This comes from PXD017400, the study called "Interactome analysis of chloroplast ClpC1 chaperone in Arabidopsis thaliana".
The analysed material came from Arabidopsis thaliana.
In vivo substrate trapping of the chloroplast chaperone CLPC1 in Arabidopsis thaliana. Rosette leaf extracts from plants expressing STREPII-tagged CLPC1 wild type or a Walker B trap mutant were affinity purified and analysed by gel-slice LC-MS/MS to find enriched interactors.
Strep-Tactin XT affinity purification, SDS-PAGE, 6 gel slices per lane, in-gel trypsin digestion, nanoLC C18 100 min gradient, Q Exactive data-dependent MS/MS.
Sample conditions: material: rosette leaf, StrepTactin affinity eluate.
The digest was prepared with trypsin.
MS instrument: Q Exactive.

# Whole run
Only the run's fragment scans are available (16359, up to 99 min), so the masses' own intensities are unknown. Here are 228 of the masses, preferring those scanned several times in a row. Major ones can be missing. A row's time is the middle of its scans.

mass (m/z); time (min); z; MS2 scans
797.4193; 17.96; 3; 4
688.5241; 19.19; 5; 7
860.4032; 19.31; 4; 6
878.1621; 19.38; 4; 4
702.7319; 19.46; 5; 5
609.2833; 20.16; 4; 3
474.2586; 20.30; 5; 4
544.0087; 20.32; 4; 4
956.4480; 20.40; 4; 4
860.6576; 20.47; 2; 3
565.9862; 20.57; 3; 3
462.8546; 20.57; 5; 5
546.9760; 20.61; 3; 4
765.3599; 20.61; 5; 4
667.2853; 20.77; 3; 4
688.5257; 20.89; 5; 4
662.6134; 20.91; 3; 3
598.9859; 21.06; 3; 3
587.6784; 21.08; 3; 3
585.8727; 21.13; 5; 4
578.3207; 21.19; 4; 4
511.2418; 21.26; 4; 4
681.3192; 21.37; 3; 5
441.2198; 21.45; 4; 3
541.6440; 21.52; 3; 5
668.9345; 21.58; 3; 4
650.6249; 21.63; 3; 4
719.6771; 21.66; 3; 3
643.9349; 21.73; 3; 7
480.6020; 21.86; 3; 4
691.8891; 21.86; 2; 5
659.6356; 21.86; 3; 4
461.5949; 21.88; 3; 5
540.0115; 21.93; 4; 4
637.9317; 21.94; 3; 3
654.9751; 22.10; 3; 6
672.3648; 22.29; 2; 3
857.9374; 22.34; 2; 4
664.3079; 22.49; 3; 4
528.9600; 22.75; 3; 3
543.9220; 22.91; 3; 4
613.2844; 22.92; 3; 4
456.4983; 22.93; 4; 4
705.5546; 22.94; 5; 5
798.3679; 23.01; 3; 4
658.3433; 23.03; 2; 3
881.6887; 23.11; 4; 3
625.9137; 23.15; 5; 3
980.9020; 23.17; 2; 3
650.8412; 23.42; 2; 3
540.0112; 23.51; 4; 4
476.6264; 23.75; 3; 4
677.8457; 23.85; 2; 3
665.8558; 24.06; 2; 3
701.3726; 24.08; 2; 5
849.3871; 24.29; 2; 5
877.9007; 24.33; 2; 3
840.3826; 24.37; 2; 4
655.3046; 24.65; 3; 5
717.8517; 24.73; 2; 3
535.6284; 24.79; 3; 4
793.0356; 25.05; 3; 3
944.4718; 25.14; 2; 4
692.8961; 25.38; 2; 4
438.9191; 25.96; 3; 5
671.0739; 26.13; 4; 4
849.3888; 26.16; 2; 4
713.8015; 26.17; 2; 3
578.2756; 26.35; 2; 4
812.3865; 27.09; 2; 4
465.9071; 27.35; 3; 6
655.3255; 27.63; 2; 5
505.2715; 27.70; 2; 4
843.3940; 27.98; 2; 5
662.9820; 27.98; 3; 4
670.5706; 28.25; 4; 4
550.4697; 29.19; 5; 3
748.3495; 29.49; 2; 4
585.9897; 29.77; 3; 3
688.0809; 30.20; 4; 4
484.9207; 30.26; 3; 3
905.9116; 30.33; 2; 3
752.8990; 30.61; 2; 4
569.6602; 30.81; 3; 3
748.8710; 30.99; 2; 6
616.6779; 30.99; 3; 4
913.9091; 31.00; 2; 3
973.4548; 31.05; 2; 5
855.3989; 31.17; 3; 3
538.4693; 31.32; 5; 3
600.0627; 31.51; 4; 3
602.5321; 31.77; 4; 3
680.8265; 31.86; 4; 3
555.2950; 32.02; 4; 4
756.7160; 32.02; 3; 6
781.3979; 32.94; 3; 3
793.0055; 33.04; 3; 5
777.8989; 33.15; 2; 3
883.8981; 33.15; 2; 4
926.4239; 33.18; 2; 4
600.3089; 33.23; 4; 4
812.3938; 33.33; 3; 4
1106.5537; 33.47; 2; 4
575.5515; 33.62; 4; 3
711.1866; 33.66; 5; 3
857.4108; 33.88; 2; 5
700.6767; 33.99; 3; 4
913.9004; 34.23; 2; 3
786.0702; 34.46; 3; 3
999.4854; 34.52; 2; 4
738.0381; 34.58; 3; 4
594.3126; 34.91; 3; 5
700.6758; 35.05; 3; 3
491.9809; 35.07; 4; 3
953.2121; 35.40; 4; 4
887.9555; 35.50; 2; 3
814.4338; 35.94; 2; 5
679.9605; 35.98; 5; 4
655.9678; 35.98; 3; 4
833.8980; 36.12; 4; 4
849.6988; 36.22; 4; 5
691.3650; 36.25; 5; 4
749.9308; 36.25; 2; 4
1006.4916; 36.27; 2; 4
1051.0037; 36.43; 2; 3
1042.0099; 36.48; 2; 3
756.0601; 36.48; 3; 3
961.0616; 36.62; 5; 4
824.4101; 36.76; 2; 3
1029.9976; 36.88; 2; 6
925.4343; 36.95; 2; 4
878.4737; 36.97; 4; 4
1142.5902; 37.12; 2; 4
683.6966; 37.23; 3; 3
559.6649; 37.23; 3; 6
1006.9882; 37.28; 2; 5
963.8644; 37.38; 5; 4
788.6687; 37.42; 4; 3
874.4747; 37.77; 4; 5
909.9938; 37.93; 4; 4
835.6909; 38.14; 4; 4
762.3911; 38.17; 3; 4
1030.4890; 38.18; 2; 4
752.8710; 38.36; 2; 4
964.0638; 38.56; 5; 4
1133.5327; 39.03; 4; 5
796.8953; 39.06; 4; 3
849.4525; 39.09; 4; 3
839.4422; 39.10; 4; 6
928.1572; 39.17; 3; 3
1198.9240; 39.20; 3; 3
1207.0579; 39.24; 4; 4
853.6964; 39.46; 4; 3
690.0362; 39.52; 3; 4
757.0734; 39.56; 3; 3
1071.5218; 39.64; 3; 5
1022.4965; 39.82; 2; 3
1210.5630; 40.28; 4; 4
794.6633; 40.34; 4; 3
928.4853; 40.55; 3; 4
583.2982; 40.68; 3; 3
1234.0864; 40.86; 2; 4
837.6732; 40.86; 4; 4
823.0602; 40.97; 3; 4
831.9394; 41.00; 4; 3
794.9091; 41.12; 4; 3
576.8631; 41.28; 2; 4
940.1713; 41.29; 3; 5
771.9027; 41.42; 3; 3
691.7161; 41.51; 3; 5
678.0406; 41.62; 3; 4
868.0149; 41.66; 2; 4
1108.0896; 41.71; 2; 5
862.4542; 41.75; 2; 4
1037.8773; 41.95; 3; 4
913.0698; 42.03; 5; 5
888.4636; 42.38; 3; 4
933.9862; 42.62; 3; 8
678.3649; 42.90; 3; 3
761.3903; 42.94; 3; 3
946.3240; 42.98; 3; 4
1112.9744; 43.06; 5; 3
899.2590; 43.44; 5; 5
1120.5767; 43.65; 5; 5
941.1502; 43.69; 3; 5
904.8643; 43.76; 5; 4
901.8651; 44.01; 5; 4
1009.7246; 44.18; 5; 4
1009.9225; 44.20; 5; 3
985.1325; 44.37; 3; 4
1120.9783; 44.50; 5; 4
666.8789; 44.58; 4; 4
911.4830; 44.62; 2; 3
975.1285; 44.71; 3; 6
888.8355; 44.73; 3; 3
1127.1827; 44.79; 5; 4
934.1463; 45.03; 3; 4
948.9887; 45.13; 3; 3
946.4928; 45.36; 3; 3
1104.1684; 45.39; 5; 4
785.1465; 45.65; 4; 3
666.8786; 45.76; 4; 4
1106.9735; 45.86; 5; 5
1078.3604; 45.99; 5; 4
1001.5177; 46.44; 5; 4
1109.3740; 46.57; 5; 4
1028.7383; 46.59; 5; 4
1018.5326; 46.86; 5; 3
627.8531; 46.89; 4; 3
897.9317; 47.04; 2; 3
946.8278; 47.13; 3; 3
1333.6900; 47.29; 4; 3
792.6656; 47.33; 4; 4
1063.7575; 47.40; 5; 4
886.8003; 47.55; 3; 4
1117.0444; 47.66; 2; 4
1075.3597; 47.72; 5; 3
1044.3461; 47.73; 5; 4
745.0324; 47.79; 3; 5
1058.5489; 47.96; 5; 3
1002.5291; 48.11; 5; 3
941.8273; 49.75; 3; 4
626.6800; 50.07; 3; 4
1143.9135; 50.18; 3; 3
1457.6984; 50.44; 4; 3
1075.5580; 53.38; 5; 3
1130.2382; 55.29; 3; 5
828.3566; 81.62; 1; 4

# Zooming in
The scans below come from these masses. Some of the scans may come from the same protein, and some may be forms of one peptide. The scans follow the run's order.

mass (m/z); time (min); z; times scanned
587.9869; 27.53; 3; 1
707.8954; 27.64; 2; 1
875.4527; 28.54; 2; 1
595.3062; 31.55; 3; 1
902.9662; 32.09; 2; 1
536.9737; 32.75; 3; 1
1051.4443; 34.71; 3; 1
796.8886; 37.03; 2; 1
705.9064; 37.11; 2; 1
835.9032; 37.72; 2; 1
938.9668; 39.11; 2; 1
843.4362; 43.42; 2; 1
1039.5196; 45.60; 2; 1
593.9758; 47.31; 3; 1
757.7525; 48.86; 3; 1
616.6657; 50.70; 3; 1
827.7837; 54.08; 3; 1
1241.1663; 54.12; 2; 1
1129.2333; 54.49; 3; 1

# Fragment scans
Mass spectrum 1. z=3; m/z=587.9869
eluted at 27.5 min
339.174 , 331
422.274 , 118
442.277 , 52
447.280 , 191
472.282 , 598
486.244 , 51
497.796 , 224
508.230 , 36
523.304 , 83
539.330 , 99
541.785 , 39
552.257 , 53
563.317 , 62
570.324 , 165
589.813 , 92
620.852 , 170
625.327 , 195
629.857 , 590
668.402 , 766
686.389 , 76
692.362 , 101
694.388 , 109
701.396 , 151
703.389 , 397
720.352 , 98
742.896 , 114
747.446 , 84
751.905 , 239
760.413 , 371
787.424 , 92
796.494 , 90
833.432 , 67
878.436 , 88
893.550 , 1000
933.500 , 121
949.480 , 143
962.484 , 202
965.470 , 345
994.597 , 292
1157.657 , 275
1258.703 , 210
Assignment: ELNFTYTPKPVPVEK
Conf.: firm, 99%
Source protein: Thioredoxin-like 1-1, chloroplastic (At1g08570, O64654)
Peak identities: y_8 = 893.550 | y_6 = 668.402 | y_4 = 472.282 | y_11++ = 629.857 | y_12++ = 703.389 | y_13++ = 760.413 | y_9 = 994.597 | y_10 = 1157.657 | y_13-NH3++ = 751.905 | y_9++ = 497.796 | y_11 = 1258.703 | y_8++ = 447.280 | y_11-H2O++ = 620.852 | y_10-H2O++ = 570.324 | internal PKPV = 422.274 | y_12-H2O++ = 694.388 | y_7 = 796.494 | b_4-H2O = 486.244

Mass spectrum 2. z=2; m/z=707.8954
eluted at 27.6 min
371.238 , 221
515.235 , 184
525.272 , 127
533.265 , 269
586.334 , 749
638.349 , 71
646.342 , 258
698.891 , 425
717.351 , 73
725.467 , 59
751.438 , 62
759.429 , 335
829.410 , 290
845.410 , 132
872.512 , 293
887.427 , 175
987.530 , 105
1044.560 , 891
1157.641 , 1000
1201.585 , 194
Assignment: EKLGDILIQEEK
Conf.: firm, 99%
Source protein: hypothetical protein (AT9943_LOCUS3775, A0A7G2E1W3)
Peak identities: y_10 = 1157.641 | y_9 = 1044.560 | prec-H2O++ = 698.891 | y_6 = 759.429 | y_7 = 872.512 | y_4 = 533.265 | y_5 = 646.342 | b_5-H2O = 525.272 | y_8 = 987.530 | b_6-H2O = 638.349 | b_7-H2O = 751.438

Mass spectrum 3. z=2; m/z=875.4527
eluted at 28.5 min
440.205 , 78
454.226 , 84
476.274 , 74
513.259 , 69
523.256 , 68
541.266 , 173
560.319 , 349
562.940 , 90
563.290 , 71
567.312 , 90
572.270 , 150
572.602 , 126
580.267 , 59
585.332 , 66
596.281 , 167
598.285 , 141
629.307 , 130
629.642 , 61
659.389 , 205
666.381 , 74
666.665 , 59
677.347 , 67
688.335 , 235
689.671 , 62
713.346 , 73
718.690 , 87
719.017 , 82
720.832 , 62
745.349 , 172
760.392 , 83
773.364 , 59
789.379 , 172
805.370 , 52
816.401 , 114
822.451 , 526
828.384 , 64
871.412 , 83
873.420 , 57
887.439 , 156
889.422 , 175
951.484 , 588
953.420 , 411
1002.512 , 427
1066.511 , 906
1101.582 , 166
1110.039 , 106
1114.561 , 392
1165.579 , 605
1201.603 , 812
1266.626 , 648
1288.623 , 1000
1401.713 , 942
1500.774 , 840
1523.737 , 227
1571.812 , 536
Assignment: ILEQTVIEM[Oxidation]NSDLTK
Conf.: good, 95%
Source protein: Membrane-associated protein VIPP1, chloroplastic (VIPP1, O80796)
Peak identities: y_9 = 1066.511 | y_11 = 1266.626 | y_10 = 1165.579 | y_9-CH4SO = 1002.512 | y_8 = 953.420 | y_13 = 1523.737 | y_8-CH4SO = 889.422 | y_10-CH4SO = 1101.582 | b_5-H2O = 567.312 | b_6-H2O = 666.381 | y_4 = 476.274 | y_6 = 677.347 | b_5 = 585.332

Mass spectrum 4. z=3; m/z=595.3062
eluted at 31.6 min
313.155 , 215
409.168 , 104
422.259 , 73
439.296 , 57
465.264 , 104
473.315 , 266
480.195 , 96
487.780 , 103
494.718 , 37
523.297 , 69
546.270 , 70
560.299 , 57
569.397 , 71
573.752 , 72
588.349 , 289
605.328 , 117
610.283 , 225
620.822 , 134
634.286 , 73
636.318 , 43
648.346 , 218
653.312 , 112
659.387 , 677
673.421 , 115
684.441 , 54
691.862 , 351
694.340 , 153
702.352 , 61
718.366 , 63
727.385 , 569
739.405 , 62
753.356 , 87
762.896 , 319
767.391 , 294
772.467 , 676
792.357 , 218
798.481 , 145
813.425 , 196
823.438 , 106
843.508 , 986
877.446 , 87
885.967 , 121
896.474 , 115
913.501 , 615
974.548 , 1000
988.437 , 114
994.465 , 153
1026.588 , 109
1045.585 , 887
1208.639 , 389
Assignment: SATAASSYAMALADVAKR
Conf.: firm, 99%
Source protein: ATP synthase subunit delta, chloroplastic (ATPD, Q9SSS9)
Peak identities: y_9 = 974.548 | y_8 = 843.508 | y_10 = 1045.585 | y_6 = 659.387 | y_7 = 772.467 | y_14++ = 727.385 | y_11 = 1208.639 | y_13++ = 691.862 | y_15++ = 762.896 | y_5 = 588.349 | y_4 = 473.315 | y_12++ = 648.346 | b_9-H2O = 792.357 | b_4-H2O = 313.155 | y_16++ = 813.425 | y_9++ = 487.780 | y_8++ = 422.259 | y_10++ = 523.297 | y_14-H2O++ = 718.366

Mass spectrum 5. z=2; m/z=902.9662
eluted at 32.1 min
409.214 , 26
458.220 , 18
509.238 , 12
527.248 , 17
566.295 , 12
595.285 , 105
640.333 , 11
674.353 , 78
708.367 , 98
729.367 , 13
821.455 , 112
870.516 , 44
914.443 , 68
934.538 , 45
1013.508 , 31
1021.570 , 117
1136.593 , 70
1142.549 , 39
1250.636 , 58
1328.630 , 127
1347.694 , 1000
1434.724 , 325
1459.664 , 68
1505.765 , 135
Assignment: AVEASPNDSIILGEYAR
Conf.: good, 90%
Source protein: Tetratricopeptide repeat (TPR)-like superfamily protein (AN1_LOCUS497, A0A654E862)
Peak identities: y_12 = 1347.694 | y_13 = 1434.724 | y_14 = 1505.765 | y_9 = 1021.570 | y_7 = 821.455 | y_5 = 595.285 | y_6 = 708.367 | y_12++ = 674.353 | y_10 = 1136.593 | y_11 = 1250.636 | y_8 = 934.538 | y_3 = 409.214 | b_5 = 458.220 | internal PNDSI = 527.248 | internal PNDSII = 640.333

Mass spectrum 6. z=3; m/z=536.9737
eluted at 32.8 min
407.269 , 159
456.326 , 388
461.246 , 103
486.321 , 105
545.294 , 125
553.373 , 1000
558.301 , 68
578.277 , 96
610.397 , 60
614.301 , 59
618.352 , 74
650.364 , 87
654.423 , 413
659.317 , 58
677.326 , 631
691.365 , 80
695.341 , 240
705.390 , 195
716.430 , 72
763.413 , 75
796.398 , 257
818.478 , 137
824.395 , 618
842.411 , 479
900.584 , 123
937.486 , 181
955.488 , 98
Assignment: EVLHTDFLTPPIVK
Conf.: good, 90%
Source protein: hypothetical protein (AT9943_LOCUS3775, A0A7G2E1W3)
Peak identities: y_5 = 553.373 | b_6-H2O = 677.326 | b_7-H2O = 824.395 | b_7 = 842.411 | y_6 = 654.423 | y_4 = 456.326 | b_6 = 695.341 | b_8-H2O = 937.486 | internal PPIV = 407.269 | b_8 = 955.488

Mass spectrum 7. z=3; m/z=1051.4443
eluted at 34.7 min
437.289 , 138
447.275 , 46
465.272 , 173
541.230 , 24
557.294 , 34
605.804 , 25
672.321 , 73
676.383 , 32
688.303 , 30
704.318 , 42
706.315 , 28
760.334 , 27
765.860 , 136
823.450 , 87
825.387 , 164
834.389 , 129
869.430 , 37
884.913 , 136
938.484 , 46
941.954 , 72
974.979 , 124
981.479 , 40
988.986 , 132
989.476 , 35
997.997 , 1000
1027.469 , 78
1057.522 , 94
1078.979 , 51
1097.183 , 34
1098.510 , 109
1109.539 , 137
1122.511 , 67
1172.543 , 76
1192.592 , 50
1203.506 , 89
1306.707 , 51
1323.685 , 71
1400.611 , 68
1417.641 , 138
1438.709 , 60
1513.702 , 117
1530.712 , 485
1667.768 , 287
Assignment: no confident match

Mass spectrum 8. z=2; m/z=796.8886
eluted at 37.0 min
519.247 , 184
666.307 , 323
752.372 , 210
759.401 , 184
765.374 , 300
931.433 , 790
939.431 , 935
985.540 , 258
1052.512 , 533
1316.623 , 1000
Assignment: YLYTLC[Propionamide]VFDQEK
Conf.: good, 90%
Source protein: Large ribosomal subunit protein eL38z/eL38y (RPL38A, O22860)
Peak identities: y_10 = 1316.623 | y_7 = 939.431 | y_8 = 1052.512 | y_5 = 666.307 | y_6 = 765.374 | y_4 = 519.247

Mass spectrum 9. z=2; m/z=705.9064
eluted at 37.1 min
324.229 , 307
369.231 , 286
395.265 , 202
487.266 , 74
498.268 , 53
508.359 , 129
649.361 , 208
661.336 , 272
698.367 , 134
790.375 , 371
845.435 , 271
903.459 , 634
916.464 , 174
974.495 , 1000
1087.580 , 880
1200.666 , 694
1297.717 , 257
Assignment: IPLLALEYEPPR
Conf.: firm, 99%
Source protein: hypothetical protein (AT9943_LOCUS3775, A0A7G2E1W3)
Peak identities: y_8 = 974.495 | y_9 = 1087.580 | y_10 = 1200.666 | y_7 = 903.459 | y_6 = 790.375 | b_3 = 324.229 | y_5 = 661.336 | y_11 = 1297.717 | y_11++ = 649.361 | internal PLLA = 395.265 | y_4 = 498.268

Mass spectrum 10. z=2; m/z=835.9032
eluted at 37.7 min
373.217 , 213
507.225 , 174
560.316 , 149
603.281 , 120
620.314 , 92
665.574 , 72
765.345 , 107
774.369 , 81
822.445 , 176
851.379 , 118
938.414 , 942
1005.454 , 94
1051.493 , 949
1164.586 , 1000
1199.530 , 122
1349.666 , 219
Assignment: SYANALISSFEDPEK
Conf.: good, 90%
Source protein: Membrane-associated protein VIPP1, chloroplastic (VIPP1, O80796)
Peak identities: y_10 = 1164.586 | y_9 = 1051.493 | y_8 = 938.414 | y_12 = 1349.666 | y_3 = 373.217 | b_5 = 507.225 | b_6-NH3 = 603.281 | y_7 = 851.379 | b_6 = 620.314

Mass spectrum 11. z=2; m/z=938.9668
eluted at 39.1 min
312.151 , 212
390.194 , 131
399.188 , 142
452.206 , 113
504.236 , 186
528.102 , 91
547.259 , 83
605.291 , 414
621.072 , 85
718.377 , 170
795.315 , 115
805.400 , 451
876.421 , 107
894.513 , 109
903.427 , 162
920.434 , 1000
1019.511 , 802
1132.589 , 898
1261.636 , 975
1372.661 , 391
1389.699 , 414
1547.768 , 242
Assignment: EISSAQELVDSLTNAGDK
Conf.: firm, 99%
Source protein: Thioredoxin-like 1-1, chloroplastic (At1g08570, O64654)
Peak identities: y_9 = 920.434 | y_12 = 1261.636 | y_11 = 1132.589 | y_10 = 1019.511 | y_8 = 805.400 | y_6 = 605.291 | y_13 = 1389.699 | y_13-NH3 = 1372.661 | y_15 = 1547.768 | b_3-H2O = 312.151 | y_5 = 504.236 | y_7 = 718.377 | b_4-H2O = 399.188 | y_4 = 390.194 | y_9-NH3++ = 452.206

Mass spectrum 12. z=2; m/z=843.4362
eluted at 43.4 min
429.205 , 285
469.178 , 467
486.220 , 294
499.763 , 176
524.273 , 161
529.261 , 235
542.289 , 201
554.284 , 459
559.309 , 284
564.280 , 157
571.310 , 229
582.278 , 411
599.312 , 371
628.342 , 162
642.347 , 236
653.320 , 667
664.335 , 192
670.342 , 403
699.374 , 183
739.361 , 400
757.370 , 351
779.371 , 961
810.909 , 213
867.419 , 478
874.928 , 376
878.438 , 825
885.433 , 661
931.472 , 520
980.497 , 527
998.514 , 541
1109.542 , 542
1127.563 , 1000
Assignment: QLEDIASQLELGEIQ
Conf.: firm, 99%
Source protein: ATP synthase subunit delta, chloroplastic (ATPD, Q9SSS9)
Peak identities: b_10 = 1127.563 | b_6-NH3 = 653.320 | b_8 = 885.433 | b_10-H2O = 1109.542 | b_9 = 998.514 | b_9-H2O = 980.497 | b_8-H2O = 867.419 | b_5-NH3 = 582.278 | b_6 = 670.342 | b_7-H2O = 739.361 | b_5 = 599.312 | b_7 = 757.370 | b_4 = 486.220 | y_5 = 559.309 | a_6 = 642.347 | a_5 = 571.310 | y_5-NH3 = 542.289

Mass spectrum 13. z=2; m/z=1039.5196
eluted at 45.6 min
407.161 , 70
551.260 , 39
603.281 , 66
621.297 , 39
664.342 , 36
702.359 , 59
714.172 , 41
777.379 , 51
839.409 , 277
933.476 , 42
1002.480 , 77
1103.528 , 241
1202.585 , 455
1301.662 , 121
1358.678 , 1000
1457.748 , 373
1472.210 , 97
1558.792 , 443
Assignment: DAGYLTVGVVTYPFSFEGR
Conf.: firm, 99%
Source protein: Cell division protein FtsZ homolog 1, chloroplastic (FTSZ1, Q42545)
Peak identities: y_12 = 1358.678 | y_10 = 1202.585 | y_14 = 1558.792 | y_13 = 1457.748 | y_7 = 839.409 | y_9 = 1103.528 | y_11 = 1301.662 | y_8 = 1002.480 | b_4 = 407.161 | b_6-H2O = 603.281 | b_7-H2O = 702.359 | b_8 = 777.379 | b_6 = 621.297

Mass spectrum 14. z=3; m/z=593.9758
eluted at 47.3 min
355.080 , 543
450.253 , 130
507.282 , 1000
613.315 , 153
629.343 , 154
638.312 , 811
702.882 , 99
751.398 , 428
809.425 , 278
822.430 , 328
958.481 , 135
Assignment: LANQWLTMALMGGFAR
Conf.: good, 90%
Source protein: ATP synthase epsilon chain, chloroplastic (atpE, P09468)
Peak identities: y_6 = 638.312 | y_7 = 751.398 | y_8 = 822.430 | b_7-H2O = 809.425 | b_5 = 613.315 | b_8 = 958.481 | y_4 = 450.253

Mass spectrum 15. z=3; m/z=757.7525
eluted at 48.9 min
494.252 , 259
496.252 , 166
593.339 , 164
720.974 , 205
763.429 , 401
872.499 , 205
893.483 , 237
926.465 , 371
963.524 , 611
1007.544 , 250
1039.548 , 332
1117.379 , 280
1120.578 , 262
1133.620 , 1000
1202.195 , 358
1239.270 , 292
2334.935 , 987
Assignment: IGNQIAGASNLVGLAEGIVFAEK
Conf.: good, 90%
Source protein: Probable 3-hydroxyisobutyrate dehydrogenase-like 3, mitochondrial (At1g71180, Q949M8)
Peak identities: y_11 = 1133.620 | y_9 = 963.524 | y_7 = 763.429 | b_10 = 926.465 | b_11 = 1039.548 | y_4 = 494.252 | y_5 = 593.339

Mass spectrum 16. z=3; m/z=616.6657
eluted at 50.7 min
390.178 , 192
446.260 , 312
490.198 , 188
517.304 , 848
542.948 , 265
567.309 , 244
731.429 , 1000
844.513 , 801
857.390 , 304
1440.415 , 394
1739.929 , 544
Assignment: DSINVEQAFLTIAGEIK
Conf.: good, 90%
Source protein: Ras-related protein RABD1 (RABD1, Q9ZRE2)
Peak identities: y_7 = 731.429 | y_8 = 844.513 | y_4 = 446.260

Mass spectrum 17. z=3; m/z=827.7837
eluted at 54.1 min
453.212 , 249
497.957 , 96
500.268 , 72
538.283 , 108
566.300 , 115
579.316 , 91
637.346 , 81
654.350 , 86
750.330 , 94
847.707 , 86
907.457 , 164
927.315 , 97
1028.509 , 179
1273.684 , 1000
Assignment: [Gln->pyro-Glu]-QGVQGISDIITIPGLVNVDFADVK
Conf.: tentative, 60%
Source protein: Cell division protein FtsZ homolog 1, chloroplastic (FTSZ1, Q42545), if the peptide is right
Peak identities: y_12 = 1273.684 | b_5 = 453.212 | y_8 = 907.457 | b_6 = 566.300 | y_5 = 579.316 | y_12++ = 637.346

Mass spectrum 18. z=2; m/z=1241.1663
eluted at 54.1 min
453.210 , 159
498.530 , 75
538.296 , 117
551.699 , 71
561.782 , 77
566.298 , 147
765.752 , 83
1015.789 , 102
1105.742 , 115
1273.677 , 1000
Assignment: [Gln->pyro-Glu]-QGVQGISDIITIPGLVNVDFADVK
Conf.: tentative, 60%
Source protein: Cell division protein FtsZ homolog 1, chloroplastic (FTSZ1, Q42545), if the peptide is right
Peak identities: y_12 = 1273.677 | b_5 = 453.210 | b_6 = 566.298 | a_6 = 538.296

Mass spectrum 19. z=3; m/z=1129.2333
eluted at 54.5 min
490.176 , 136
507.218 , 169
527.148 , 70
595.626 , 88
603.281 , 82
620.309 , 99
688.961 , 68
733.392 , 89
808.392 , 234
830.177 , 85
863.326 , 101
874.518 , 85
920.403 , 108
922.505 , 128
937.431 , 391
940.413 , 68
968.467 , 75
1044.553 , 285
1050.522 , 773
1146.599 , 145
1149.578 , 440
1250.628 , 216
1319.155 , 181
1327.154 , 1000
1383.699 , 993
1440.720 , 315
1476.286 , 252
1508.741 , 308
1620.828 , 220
Assignment: SYANALISSFEDPEKILEQTVIEMNSDLTK
Conf.: good, 90%
Source protein: Membrane-associated protein VIPP1, chloroplastic (VIPP1, O80796)
Peak identities: y_23++ = 1327.154 | y_24++ = 1383.699 | y_9 = 1050.522 | y_10 = 1149.578 | y_8 = 937.431 | y_18++ = 1044.553 | y_7 = 808.392 | y_14 = 1620.828 | y_11 = 1250.628 | b_5 = 507.218 | y_16-H2O++ = 922.505 | y_8-NH3 = 920.403 | b_6 = 620.309 | b_7 = 733.392 | b_6-NH3 = 603.281

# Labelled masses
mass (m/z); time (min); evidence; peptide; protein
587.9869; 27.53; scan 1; ELNFTYTPKPVPVEK; At1g08570
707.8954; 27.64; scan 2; EKLGDILIQEEK; hypothetical protein (A0A7G2E1W3)
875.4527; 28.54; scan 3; ILEQTVIEM[Oxidation]NSDLTK; VIPP1
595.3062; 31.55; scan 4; SATAASSYAMALADVAKR; ATPD
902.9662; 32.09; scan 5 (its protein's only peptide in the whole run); AVEASPNDSIILGEYAR; Tetratricopeptide repeat (TPR)-like superfamily protein (A0A654E862) (rests on one peptide)
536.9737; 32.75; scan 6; EVLHTDFLTPPIVK; hypothetical protein (A0A7G2E1W3)
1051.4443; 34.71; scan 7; not assigned; -
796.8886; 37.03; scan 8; YLYTLC[Propionamide]VFDQEK; RPL38A
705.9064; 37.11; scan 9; IPLLALEYEPPR; hypothetical protein (A0A7G2E1W3)
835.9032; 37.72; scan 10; SYANALISSFEDPEK; VIPP1
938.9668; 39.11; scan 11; EISSAQELVDSLTNAGDK; At1g08570
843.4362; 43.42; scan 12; QLEDIASQLELGEIQ; ATPD
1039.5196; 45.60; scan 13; DAGYLTVGVVTYPFSFEGR; FTSZ1
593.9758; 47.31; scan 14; LANQWLTMALMGGFAR; atpE
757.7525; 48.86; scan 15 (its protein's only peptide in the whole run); IGNQIAGASNLVGLAEGIVFAEK; At1g71180 (rests on one peptide)
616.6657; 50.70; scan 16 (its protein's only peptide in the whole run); DSINVEQAFLTIAGEIK; RABD1 (rests on one peptide)
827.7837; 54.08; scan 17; [Gln->pyro-Glu]-QGVQGISDIITIPGLVNVDFADVK (uncertain); FTSZ1, if the peptide is right
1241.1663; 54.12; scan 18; [Gln->pyro-Glu]-QGVQGISDIITIPGLVNVDFADVK (uncertain); FTSZ1, if the peptide is right
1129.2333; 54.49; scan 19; SYANALISSFEDPEKILEQTVIEMNSDLTK; VIPP1

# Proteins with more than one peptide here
- Scans 1 and 11: 2 peptides of Thioredoxin-like 1-1, chloroplastic (At1g08570, O64654). These scans cover residues 101-118 and 230-244 of its 275 residues.
- Scans 2, 6 and 9: 3 peptides of hypothetical protein (AT9943_LOCUS3775, A0A7G2E1W3). These scans cover residues 546-559, 621-632 and 663-674 of its 760 residues.
- Scans 3, 10 and 19: 3 peptides of Membrane-associated protein VIPP1, chloroplastic (VIPP1, O80796). These scans cover residues 84-113 of its 330 residues.
- Scans 4 and 12: 2 peptides of ATP synthase subunit delta, chloroplastic (ATPD, Q9SSS9). These scans cover residues 48-65 and 217-231 of its 234 residues.